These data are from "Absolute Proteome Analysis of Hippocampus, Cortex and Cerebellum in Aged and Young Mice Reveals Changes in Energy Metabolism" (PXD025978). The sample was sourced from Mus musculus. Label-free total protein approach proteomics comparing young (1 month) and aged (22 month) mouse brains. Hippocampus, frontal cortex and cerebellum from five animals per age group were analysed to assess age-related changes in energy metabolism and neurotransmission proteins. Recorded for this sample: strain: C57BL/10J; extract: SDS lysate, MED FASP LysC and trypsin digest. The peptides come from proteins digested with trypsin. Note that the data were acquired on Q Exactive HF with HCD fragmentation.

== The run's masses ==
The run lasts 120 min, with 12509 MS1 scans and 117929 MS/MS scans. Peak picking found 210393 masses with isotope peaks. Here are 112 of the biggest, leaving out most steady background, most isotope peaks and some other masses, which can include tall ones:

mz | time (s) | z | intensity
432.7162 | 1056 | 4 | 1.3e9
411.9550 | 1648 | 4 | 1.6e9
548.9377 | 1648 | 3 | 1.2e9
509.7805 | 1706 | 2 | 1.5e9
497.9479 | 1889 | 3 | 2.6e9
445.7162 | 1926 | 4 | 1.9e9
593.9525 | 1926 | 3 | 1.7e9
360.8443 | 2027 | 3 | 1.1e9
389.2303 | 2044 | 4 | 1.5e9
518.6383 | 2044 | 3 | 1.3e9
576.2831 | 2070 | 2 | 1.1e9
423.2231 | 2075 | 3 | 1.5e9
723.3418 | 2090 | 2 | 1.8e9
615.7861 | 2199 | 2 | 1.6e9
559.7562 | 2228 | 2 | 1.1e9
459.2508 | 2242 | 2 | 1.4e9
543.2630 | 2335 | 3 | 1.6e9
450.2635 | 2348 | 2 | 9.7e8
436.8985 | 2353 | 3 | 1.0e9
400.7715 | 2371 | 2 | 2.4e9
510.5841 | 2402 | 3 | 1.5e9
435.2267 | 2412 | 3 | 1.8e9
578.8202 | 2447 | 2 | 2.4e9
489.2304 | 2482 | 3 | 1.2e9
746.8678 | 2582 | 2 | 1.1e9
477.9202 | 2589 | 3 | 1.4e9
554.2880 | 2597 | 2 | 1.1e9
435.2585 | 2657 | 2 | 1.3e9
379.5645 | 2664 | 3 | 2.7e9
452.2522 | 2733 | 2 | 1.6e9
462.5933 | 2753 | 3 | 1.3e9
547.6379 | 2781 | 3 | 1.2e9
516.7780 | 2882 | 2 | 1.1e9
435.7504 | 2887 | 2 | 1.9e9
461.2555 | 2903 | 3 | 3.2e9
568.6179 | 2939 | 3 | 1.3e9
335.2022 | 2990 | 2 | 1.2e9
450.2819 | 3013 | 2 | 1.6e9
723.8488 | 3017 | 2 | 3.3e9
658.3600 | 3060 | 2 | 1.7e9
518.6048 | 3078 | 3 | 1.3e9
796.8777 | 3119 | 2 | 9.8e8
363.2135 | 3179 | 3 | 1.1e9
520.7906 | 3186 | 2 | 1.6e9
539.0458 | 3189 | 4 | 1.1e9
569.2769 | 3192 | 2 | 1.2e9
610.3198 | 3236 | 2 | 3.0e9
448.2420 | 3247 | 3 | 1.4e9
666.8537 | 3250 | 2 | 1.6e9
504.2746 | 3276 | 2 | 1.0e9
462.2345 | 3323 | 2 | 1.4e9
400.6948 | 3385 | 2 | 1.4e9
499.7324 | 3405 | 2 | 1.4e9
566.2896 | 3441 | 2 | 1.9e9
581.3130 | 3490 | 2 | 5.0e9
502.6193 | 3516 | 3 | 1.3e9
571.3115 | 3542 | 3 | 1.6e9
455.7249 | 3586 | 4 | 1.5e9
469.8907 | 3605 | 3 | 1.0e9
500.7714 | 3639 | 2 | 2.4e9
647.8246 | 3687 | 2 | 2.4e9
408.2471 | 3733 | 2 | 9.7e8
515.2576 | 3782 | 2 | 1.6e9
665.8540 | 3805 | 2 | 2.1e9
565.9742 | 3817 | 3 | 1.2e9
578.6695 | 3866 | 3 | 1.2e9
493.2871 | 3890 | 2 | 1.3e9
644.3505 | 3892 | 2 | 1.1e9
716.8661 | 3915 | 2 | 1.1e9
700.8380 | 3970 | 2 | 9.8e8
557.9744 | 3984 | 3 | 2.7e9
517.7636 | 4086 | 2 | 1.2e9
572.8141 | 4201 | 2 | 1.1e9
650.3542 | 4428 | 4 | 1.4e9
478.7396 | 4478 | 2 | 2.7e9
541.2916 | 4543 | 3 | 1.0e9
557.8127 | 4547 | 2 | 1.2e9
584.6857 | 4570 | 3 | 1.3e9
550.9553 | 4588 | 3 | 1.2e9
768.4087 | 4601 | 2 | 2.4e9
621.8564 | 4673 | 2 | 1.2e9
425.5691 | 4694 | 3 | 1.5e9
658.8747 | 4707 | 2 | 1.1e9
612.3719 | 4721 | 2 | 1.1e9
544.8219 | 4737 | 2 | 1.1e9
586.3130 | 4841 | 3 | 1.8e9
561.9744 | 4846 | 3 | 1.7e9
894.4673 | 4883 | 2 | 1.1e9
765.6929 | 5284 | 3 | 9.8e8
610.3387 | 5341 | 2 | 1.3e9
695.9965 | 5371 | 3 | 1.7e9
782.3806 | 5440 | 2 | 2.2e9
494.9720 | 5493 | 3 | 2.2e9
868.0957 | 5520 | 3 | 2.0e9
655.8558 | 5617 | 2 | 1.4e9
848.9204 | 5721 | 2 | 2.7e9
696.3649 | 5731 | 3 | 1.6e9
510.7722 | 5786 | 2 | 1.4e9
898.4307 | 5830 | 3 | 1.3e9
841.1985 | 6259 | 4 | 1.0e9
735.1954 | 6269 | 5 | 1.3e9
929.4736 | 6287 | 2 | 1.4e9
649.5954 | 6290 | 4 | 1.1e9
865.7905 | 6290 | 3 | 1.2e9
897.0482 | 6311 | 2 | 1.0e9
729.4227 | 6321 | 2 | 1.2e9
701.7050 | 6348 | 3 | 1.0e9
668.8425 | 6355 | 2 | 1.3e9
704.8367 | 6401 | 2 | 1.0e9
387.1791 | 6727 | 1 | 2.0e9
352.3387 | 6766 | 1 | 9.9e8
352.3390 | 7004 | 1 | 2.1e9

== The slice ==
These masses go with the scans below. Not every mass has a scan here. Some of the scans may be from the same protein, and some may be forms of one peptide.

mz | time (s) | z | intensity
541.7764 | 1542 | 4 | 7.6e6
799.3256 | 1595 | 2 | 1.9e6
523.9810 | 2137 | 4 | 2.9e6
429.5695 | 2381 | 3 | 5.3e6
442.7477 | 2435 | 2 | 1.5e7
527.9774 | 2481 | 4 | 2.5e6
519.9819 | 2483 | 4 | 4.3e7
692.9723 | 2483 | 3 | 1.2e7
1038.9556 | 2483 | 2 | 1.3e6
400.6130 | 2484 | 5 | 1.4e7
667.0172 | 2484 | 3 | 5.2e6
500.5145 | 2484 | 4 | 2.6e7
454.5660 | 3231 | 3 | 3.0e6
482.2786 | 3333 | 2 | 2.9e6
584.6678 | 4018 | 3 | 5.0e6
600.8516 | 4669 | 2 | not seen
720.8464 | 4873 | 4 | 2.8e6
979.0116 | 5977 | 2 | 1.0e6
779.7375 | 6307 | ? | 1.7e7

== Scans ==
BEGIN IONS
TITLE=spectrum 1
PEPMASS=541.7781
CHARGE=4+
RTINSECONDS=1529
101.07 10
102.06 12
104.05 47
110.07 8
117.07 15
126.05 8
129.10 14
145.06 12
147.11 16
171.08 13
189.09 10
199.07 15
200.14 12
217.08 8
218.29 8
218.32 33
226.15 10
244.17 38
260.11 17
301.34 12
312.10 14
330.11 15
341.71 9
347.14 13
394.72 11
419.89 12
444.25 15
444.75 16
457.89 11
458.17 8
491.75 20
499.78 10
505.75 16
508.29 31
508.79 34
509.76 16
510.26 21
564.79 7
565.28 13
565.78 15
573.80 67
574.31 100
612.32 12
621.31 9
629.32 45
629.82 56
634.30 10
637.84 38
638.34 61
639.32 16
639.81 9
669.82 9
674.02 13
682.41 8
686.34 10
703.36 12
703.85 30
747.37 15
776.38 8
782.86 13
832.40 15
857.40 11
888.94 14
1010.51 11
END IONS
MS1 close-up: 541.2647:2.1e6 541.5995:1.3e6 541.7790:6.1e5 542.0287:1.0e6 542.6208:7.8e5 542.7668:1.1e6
Ranked matches: {"GSPEQQRHPHPGSSPEVLPK": "90%"}
Peak labels:
| m/z | ion |
|---|---|
| 101.07 | Imm-Q |
| 102.06 | Imm-E |
| 110.07 | Imm-H |
| 117.07 | a2 |
| 129.10 | y1-18 |
| 145.06 | b2 |
| 147.11 | y1 |
| 226.15 | y2-18 |
| 244.17 | y2 |
| 341.71 | y6^2 |
| 574.31 | y11^2 |
| 639.32 | int. PEQQR |
| 674.02 | y18^3 |
| 682.41 | y6 |
| 776.38 | int. PEQQRH |
| 1010.51 | y18^2 |

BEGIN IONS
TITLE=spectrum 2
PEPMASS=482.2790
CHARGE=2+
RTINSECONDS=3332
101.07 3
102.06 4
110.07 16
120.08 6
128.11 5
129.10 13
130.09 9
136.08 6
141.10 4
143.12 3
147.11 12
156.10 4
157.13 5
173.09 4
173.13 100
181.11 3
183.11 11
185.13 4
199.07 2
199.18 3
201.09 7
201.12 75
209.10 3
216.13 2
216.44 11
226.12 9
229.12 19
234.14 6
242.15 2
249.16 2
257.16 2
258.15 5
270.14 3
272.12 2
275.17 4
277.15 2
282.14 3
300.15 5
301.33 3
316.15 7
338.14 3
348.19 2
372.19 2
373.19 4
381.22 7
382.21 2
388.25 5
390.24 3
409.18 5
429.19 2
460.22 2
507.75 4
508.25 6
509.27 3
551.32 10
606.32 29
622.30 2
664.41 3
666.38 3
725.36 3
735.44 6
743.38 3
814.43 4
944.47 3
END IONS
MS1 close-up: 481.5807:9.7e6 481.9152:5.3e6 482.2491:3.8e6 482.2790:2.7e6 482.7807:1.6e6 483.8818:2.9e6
Ranked matches: {"EVALYLQK": "99%"}
Peak labels:
| m/z | ion |
|---|---|
| 101.07 | Imm-Q |
| 102.06 | a1 |
| 129.10 | y1-18 |
| 130.09 | y1-17 |
| 136.08 | Imm-Y |
| 147.11 | y1 |
| 201.12 | a2 |
| 229.12 | b2 |
| 257.16 | y2-18 |
| 258.15 | y2-17 |
| 275.17 | y2 |
| 282.14 | b3-18 |
| 300.15 | b3 |
| 348.19 | int. ALY |
| 388.25 | y3 |
| 551.32 | y4 |
| 664.41 | y5 |
| 735.44 | y6 |

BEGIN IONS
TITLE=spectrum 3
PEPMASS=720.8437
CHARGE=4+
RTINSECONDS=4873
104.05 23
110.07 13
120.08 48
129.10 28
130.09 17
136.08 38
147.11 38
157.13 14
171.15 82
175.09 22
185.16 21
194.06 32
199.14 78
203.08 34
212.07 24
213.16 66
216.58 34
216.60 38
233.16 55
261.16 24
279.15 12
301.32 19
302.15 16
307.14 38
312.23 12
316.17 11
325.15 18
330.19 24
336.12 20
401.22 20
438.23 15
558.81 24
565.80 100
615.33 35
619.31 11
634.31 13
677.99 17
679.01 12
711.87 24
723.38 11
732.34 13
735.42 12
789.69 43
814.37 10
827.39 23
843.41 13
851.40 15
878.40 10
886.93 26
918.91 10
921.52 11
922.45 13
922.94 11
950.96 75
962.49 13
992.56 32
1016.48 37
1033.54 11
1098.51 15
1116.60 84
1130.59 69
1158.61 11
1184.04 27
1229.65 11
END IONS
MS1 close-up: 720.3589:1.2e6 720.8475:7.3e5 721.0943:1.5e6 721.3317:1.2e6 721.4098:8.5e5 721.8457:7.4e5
Ranked matches: {"VVMALGDYMGASCHACIGGTNVRAEVQK": "99%"}
Peak labels:
| m/z | ion |
|---|---|
| 104.05 | Imm-M |
| 110.07 | Imm-H |
| 129.10 | y1-18 |
| 130.09 | y1-17 |
| 136.08 | Imm-Y |
| 147.11 | y1 |
| 171.15 | a2 |
| 199.14 | b2 |
| 279.15 | y5-17^2 |
| 302.15 | int. VMA |
| 316.17 | int. MAL |
| 330.19 | b3 |
| 336.12 | int. GDY |
| 401.22 | b4 |
| 634.31 | y19^3 |
| 677.99 | y20^3 |
| 723.38 | y14^2 |
| 732.34 | y21^3 |
| 789.69 | y23^3 |
| 827.39 | y24^3 |
| 843.41 | y16^2 |
| 878.40 | y17-17^2 |
| 886.93 | y17^2 |
| 918.91 | b19^2 |
| 922.45 | y18^2 |
| 950.96 | y19^2 |
| 1016.48 | y20^2 |
| 1158.61 | y11 |
| 1184.04 | y23^2 |

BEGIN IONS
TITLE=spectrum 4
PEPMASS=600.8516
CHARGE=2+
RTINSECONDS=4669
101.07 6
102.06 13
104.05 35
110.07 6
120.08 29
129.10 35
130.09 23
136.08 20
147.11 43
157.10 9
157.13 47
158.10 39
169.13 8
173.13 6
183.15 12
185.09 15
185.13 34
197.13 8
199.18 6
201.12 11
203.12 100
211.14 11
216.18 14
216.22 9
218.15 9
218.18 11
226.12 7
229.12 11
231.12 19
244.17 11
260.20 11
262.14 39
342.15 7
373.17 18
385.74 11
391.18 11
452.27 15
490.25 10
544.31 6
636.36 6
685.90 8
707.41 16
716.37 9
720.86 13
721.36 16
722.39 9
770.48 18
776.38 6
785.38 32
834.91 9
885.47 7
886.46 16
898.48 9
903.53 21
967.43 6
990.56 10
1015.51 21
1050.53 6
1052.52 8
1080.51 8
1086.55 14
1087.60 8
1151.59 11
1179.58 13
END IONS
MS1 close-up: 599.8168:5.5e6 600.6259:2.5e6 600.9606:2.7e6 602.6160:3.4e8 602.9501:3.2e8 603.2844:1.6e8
Ranked matches: {"LPSPVFAQTLK": "99%"}
Peak labels:
| m/z | ion |
|---|---|
| 101.07 | Imm-Q |
| 120.08 | Imm-F |
| 129.10 | y1-18 |
| 130.09 | y1-17 |
| 147.11 | y1 |
| 183.15 | a2 |
| 211.14 | b2 |
| 260.20 | y2 |
| 452.27 | y8^2 |
| 544.31 | y10^2 |
| 707.41 | y6 |
| 903.53 | y8 |
| 990.56 | y9 |
| 1087.60 | y10 |

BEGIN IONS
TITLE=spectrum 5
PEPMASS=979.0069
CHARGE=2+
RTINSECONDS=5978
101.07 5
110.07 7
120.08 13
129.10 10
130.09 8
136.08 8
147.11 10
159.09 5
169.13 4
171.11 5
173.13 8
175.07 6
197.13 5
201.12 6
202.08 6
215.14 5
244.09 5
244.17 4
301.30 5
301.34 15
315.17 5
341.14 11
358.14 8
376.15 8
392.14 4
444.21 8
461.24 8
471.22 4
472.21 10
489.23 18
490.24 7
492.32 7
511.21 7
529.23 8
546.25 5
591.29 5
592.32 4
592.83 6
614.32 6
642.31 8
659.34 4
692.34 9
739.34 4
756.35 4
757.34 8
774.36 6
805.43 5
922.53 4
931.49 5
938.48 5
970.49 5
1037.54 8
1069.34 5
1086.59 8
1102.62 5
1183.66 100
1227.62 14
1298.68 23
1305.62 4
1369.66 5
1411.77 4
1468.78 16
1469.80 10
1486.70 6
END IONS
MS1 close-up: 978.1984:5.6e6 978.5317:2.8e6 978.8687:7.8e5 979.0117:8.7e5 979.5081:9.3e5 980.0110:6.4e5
Ranked matches: {"SSSNLGLDPPALLTTEVDK": "99%"}
Peak labels:
| m/z | ion |
|---|---|
| 129.10 | y1-18 |
| 130.09 | y1-17 |
| 147.11 | y1 |
| 171.11 | int. LG |
| 175.07 | b2 |
| 197.13 | int. LT-18 |
| 202.08 | int. SN |
| 215.14 | int. LT |
| 244.09 | b3-18 |
| 315.17 | int. SNL |
| 358.14 | b4-18 |
| 376.15 | b4 |
| 461.24 | a5 |
| 471.22 | b5-18 |
| 472.21 | b5-17 |
| 489.23 | b5 |
| 492.32 | int. PPALL |
| 529.23 | b6-17 |
| 546.25 | b6 |
| 591.29 | y5 |
| 592.32 | y11^2 |
| 642.31 | b7-17 |
| 659.34 | b7 |
| 692.34 | y6 |
| 756.35 | b8-18 |
| 757.34 | b8-17 |
| 774.36 | b8 |
| 805.43 | y7 |
| 970.49 | precursor-17^2 |
| 1086.59 | y10 |
| 1183.66 | y11 |
| 1298.68 | y12 |
| 1411.77 | y13 |
| 1468.78 | y14 |

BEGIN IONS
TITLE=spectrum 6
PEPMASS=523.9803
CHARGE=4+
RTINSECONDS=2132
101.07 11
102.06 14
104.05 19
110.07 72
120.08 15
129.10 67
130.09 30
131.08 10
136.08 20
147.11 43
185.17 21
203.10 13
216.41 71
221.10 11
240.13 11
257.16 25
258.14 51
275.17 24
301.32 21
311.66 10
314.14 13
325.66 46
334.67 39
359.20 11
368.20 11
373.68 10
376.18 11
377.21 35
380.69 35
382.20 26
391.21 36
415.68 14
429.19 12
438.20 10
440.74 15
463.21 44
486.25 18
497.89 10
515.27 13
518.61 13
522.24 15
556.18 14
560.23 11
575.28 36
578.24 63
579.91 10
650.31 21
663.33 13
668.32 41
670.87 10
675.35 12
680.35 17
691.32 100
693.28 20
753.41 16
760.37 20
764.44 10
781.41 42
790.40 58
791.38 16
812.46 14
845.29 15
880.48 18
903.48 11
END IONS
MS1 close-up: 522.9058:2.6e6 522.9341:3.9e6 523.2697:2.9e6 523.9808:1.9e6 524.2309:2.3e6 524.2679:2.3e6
Ranked matches: {"M(+15.99)HARDFTVSAMHGDMDQK": "90%"}
Peak labels:
| m/z | ion |
|---|---|
| 101.07 | Imm-Q |
| 104.05 | Imm-M |
| 110.07 | Imm-H |
| 120.08 | Imm-F |
| 129.10 | y1-18 |
| 130.09 | y1-17 |
| 147.11 | y1 |
| 221.10 | b2-64 |
| 257.16 | y2-18 |
| 258.14 | y2-17 |
| 275.17 | y2 |
| 314.14 | b5^2 |
| 415.68 | y7^2 |
| 429.19 | b7-18^2 |
| 438.20 | b7^2 |
| 522.24 | b9-18^2 |
| 560.23 | y10^2 |
| 693.28 | y6 |

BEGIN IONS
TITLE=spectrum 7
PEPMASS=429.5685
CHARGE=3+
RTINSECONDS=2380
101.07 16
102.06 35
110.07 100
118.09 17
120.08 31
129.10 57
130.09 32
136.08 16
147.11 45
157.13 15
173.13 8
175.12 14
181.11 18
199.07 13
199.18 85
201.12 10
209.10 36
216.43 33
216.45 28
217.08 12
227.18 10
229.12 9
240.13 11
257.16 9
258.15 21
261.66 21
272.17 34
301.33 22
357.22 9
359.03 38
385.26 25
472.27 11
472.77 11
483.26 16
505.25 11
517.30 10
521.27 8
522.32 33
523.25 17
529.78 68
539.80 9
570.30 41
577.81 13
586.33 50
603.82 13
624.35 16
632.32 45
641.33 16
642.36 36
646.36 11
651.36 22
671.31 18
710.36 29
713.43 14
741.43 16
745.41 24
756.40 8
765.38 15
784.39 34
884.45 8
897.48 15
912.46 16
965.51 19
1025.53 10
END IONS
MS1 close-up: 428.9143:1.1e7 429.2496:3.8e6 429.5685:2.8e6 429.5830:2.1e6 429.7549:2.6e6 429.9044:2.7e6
Ranked matches: {"HALGGSLEHLPR": "99%"}
Peak labels:
| m/z | ion |
|---|---|
| 102.06 | Imm-E |
| 110.07 | Imm-H |
| 175.12 | y1 |
| 181.11 | a2 |
| 209.10 | b2 |
| 240.13 | int. GSL-18 |
| 258.15 | int. GSL |
| 261.66 | y4^2 |
| 272.17 | y2 |
| 385.26 | y3 |
| 483.26 | y9^2 |
| 505.25 | b6-18 |
| 522.32 | y4 |
| 539.80 | y10^2 |
| 651.36 | y5 |
| 765.38 | b8 |
| 965.51 | y9 |

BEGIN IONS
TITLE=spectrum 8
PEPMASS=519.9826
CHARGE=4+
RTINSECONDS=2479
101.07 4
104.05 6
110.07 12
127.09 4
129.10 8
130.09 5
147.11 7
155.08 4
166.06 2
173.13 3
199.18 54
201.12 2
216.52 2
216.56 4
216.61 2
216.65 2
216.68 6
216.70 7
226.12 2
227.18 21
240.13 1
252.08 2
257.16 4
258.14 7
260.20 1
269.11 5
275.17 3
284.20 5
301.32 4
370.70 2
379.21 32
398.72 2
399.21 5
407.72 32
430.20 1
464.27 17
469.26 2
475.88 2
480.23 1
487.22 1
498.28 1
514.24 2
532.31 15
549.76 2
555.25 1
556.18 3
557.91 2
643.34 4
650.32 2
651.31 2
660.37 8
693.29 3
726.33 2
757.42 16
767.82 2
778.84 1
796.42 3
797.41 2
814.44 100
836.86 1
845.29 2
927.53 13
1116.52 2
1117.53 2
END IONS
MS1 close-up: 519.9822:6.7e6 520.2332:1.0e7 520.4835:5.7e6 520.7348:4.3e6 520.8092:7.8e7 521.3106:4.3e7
Compared with scan 6, the neutral mass is about 15.99 Da lighter. The peaks in common include that scan's y1, y2 and y6. Moved by the same mass, divided by the ion's charge: scan 6's b7^2 to 430.20.
Ranked matches: {"MHARDFTVSAMHGDMDQK": "90%"}
Peak labels:
| m/z | ion |
|---|---|
| 101.07 | Imm-Q |
| 104.05 | Imm-M |
| 110.07 | Imm-H |
| 129.10 | y1-18 |
| 130.09 | y1-17 |
| 147.11 | y1 |
| 257.16 | y2-18 |
| 258.14 | y2-17 |
| 269.11 | b2 |
| 275.17 | y2 |
| 430.20 | b7^2 |
| 487.22 | y17^4 |
| 514.24 | b9-18^2 |
| 549.76 | b10-18^2 |
| 693.29 | y6 |
| 778.84 | b14^2 |
| 1116.52 | b10 |
| 1117.53 | b10 iso1 |
Another precursor seems to contribute: ILGPQGNTIK (2+, m/z 520.81): b2 227.18, y2 260.20, b3 284.20, y5 532.31, y6 660.37, y7 757.42, y8 814.44, y9 927.53

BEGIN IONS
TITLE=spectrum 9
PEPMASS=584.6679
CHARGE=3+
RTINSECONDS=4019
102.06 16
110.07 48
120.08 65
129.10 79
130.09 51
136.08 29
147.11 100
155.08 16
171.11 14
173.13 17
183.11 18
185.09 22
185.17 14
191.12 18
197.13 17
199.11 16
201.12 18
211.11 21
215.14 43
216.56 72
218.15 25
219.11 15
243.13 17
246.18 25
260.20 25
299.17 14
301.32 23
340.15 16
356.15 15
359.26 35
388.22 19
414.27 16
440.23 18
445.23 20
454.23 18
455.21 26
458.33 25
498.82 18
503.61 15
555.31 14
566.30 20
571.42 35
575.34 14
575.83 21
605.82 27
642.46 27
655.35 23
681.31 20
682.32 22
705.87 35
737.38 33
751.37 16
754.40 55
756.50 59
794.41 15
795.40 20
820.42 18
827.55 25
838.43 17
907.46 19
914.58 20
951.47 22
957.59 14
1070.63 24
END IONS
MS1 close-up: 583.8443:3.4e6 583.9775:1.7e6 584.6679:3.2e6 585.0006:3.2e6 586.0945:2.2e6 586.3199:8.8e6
Ranked matches: {"KPEEVPGTSANALVLVK": "99%"}
Peak labels:
| m/z | ion |
|---|---|
| 102.06 | Imm-E |
| 129.10 | y1-18 |
| 130.09 | y1-17 |
| 147.11 | y1 |
| 246.18 | y2 |
| 299.17 | int. NAL |
| 356.15 | int. PEE |
| 359.26 | y3 |
| 414.27 | y8^2 |
| 454.23 | b9-18^2 |
| 458.33 | y4 |
| 571.42 | y5 |
| 642.46 | y6 |
| 737.38 | b7 |
| 756.50 | y7 |
| 820.42 | b8-18 |
| 838.43 | b8 |
| 907.46 | b9-18 |

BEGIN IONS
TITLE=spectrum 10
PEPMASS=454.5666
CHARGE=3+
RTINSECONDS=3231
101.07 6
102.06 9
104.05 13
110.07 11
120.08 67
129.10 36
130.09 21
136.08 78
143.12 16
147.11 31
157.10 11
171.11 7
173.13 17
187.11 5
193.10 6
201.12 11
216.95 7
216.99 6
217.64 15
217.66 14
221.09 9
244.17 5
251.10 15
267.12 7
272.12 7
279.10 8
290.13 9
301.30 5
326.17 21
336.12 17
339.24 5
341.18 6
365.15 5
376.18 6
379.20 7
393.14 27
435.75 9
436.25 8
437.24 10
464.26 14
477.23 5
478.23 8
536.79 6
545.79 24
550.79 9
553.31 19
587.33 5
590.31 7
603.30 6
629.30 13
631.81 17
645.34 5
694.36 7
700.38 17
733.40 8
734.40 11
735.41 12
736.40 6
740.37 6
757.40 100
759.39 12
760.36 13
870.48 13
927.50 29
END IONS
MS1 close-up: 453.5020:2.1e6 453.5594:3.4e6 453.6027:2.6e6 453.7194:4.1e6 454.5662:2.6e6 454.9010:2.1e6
Ranked matches: {"VGDYGIGFSRYK": "99%"}
Peak labels:
| m/z | ion |
|---|---|
| 120.08 | Imm-F |
| 129.10 | a2 |
| 130.09 | y1-17 |
| 136.08 | Imm-Y |
| 143.12 | int. GI-28 |
| 147.11 | y1 |
| 157.10 | b2 |
| 171.11 | int. GI |
| 193.10 | int. YG-28 |
| 221.09 | int. YG |
| 251.10 | int. DY-28 |
| 272.12 | b3 |
| 279.10 | int. DY |
| 336.12 | int. GDY |
| 379.20 | y6^2 |
| 393.14 | int. GDYG |
| 435.75 | y7^2 |
| 464.26 | y8^2 |
| 545.79 | y9^2 |
| 553.31 | y4 |
| 603.30 | y10^2 |
| 631.81 | y11^2 |
| 700.38 | y5 |
| 740.37 | y6-17 |
| 757.40 | y6 |
| 870.48 | y7 |
| 927.50 | y8 |

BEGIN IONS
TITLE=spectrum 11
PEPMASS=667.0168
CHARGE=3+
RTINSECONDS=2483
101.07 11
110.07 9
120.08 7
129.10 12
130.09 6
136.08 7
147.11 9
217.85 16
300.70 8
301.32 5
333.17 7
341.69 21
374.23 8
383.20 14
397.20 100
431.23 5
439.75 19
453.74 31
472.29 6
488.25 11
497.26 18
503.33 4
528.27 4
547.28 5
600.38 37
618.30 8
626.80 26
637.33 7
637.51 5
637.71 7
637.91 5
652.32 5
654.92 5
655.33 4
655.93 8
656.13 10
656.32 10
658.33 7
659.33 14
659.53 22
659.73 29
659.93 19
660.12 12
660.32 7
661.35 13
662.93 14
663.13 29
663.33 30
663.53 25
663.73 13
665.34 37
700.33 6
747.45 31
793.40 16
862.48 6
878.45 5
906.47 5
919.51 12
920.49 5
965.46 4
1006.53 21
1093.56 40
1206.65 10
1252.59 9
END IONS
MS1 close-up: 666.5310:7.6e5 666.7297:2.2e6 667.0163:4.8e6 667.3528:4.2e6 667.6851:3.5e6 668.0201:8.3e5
Ranked matches: {"IEREHQISSGDFPSLRK": "99%"}
Peak labels:
| m/z | ion |
|---|---|
| 101.07 | Imm-Q |
| 110.07 | Imm-H |
| 120.08 | Imm-F |
| 129.10 | y1-18 |
| 130.09 | y1-17 |
| 147.11 | y1 |
| 300.70 | y5^2 |
| 333.17 | b5^2 |
| 374.23 | y6^2 |
| 397.20 | b6^2 |
| 453.74 | b7^2 |
| 488.25 | b8-18^2 |
| 497.26 | b8^2 |
| 503.33 | y4 |
| 528.27 | b4 |
| 547.28 | y10^2 |
| 600.38 | y5 |
| 626.80 | b11^2 |
| 661.35 | precursor-17^3 |
| 665.34 | b5 |
| 700.33 | b12^2 |
| 747.45 | y6 |
| 793.40 | b6 |
| 862.48 | y7 |
| 919.51 | y8 |
| 1006.53 | y9 |
| 1093.56 | y10 |
| 1206.65 | y11 |
| 1252.59 | b11 |

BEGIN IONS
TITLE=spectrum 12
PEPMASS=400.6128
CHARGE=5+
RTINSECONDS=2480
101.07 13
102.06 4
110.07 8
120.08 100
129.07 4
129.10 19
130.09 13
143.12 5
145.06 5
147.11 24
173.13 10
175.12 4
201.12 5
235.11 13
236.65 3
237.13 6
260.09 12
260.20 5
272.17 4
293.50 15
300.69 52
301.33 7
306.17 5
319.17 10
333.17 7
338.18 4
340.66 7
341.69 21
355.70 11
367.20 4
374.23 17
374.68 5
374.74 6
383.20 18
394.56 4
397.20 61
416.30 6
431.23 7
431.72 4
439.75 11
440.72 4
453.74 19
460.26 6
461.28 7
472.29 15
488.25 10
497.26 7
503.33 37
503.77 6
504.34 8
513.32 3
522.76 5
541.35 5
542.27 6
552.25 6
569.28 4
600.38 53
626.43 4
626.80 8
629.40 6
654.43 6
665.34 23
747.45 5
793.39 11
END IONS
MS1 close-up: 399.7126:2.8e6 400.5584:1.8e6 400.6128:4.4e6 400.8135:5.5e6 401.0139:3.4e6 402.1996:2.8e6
The same neutral mass as scan 11, in a different charge state and at about the same time. Recurring here: scan 11's b8^2, b11^2, y1, y4, y5, y5^2, y6 and y6^2.
Ranked matches: {"IEREHQISSGDFPSLRK": "99%"}
Peak labels:
| m/z | ion |
|---|---|
| 101.07 | Imm-Q |
| 102.06 | Imm-E |
| 110.07 | Imm-H |
| 120.08 | Imm-F |
| 129.10 | y1-18 |
| 130.09 | y1-17 |
| 145.06 | int. SG |
| 147.11 | y1 |
| 173.13 | int. IS-28 |
| 201.12 | int. IS |
| 260.09 | int. SGD |
| 300.69 | y5^2 |
| 333.17 | b5^2 |
| 374.23 | y6^2 |
| 397.20 | b6^2 |
| 416.30 | y3 |
| 453.74 | b7^2 |
| 460.26 | y8^2 |
| 488.25 | b8-18^2 |
| 497.26 | b8^2 |
| 503.33 | y4 |
| 503.77 | y9^2 |
| 552.25 | int. EREH |
| 569.28 | b10^2 |
| 600.38 | y5 |
| 626.80 | b11^2 |
| 665.34 | b5 |
| 747.45 | y6 |
| 793.39 | b6 |

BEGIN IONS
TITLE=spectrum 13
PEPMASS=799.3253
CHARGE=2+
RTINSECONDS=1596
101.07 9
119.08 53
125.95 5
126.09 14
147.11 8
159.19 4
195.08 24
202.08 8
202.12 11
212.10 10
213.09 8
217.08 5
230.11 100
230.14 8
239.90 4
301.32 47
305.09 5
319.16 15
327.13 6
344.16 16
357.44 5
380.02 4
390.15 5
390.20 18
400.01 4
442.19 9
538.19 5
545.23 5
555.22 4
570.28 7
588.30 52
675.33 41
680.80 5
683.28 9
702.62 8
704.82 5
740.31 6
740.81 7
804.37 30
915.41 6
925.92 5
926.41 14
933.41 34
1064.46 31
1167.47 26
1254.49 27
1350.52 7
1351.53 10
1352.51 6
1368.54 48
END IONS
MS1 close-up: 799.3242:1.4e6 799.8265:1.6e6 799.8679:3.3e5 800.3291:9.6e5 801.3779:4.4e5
Ranked matches: {"TQNSCMEESPTAGDK": "99%"}
Peak labels:
| m/z | ion |
|---|---|
| 101.07 | Imm-Q |
| 147.11 | y1 |
| 202.08 | int. NS |
| 202.12 | a2 |
| 212.10 | b2-18 |
| 213.09 | b2-17 |
| 217.08 | int. ES |
| 230.11 | b2 |
| 305.09 | int. NSC |
| 319.16 | y3 |
| 327.13 | b3-17 |
| 344.16 | b3 |
| 390.20 | y4 |
| 442.19 | int. PTAGD |
| 570.28 | y6-18 |
| 588.30 | y6 |
| 675.33 | y7 |
| 804.37 | y8 |
| 915.41 | y9-18 |
| 933.41 | y9 |
| 1064.46 | y10 |
| 1167.47 | y11 |
| 1350.52 | y13-18 |
| 1351.53 | y13-18 iso1 |
| 1368.54 | y13 |

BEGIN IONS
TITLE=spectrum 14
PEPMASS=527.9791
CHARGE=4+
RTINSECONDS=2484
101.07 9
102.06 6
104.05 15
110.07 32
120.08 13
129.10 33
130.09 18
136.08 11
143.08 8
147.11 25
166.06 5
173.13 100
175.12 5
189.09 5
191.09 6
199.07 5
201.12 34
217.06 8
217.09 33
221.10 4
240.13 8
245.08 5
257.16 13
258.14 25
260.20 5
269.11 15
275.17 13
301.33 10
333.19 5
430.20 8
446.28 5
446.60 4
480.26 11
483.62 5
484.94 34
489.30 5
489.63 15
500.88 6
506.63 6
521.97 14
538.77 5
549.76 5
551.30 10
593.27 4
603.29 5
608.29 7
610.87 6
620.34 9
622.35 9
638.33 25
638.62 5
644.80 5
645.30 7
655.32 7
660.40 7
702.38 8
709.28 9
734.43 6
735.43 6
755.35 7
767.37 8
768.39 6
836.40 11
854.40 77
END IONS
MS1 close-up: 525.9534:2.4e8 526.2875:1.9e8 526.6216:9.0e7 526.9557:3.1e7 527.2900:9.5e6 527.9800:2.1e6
Relative to scan 6, the neutral mass is about 16.00 Da heavier. The peaks in common include scan 6's y1 and y2. Moved by the same mass: that scan's y6 to 709.28.
Ranked matches: {"MHARDFTVSAM(+15.99)HGDM(+15.99)DQK": "90%"}
Peak labels:
| m/z | ion |
|---|---|
| 101.07 | Imm-Q |
| 104.05 | Imm-M |
| 110.07 | Imm-H |
| 120.08 | Imm-F |
| 129.10 | y1-18 |
| 130.09 | y1-17 |
| 147.11 | y1 |
| 257.16 | y2-18 |
| 258.14 | y2-17 |
| 269.11 | b2 |
| 275.17 | y2 |
| 430.20 | b7^2 |
| 549.76 | b10-18^2 |
| 709.28 | y6 |
Another precursor seems to contribute: SISESAFSAR (2+, m/z 527.76): y1 175.12, b2 201.12, y3 333.19, y4 480.26, y6 638.33, y7 767.37, y8 854.40

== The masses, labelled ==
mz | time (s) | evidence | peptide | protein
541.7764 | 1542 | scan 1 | GSPEQQRHPHPGSSPEVLPK | Ccdc85a
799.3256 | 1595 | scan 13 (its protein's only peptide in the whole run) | TQNSCMEESPTAGDK | Slc24a2 (rests on one peptide)
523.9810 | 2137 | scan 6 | M(+15.99)HARDFTVSAMHGDMDQK | Eif4a1
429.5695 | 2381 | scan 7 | HALGGSLEHLPR | Ccdc85a
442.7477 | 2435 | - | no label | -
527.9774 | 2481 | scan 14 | MHARDFTVSAM(+15.99)HGDM(+15.99)DQK | Eif4a1
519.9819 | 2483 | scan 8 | MHARDFTVSAMHGDMDQK | Eif4a1
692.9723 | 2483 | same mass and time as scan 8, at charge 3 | MHARDFTVSAMHGDMDQK | Eif4a1
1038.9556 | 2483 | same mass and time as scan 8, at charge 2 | MHARDFTVSAMHGDMDQK | Eif4a1
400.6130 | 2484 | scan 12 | IEREHQISSGDFPSLRK | Ehd1
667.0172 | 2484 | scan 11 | IEREHQISSGDFPSLRK | Ehd1
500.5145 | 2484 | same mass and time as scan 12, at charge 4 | IEREHQISSGDFPSLRK | Ehd1
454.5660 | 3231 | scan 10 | VGDYGIGFSRYK | Lmtk2
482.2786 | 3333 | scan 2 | EVALYLQK | Ccdc85a
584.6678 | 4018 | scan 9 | KPEEVPGTSANALVLVK | Lmtk2
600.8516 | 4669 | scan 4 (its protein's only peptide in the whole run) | LPSPVFAQTLK | Mphosph8 (rests on one peptide)
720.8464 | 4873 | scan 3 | VVMALGDYMGASCHACIGGTNVRAEVQK | Eif4a1
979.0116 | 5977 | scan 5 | SSSNLGLDPPALLTTEVDK | Lmtk2
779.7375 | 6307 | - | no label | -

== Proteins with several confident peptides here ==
- Scans 1, 2 and 7: 3 peptides of Coiled-coil domain-containing protein 85A (Ccdc85a, Q5SP85). These scans cover residues 135-142, 283-302 and 337-348 of its 500 residues.
- Scans 3, 6, 8 and 14: 2 peptides of Eukaryotic initiation factor 4A-I (Eif4a1, P60843). These scans cover residues 119-146 and 292-309 of its 406 residues.
- Scans 5, 9 and 10: 3 peptides of Serine/threonine-protein kinase LMTK2 (Lmtk2, Q3TYD6). These scans cover residues 280-291, 558-576 and 1085-1101 of its 1471 residues.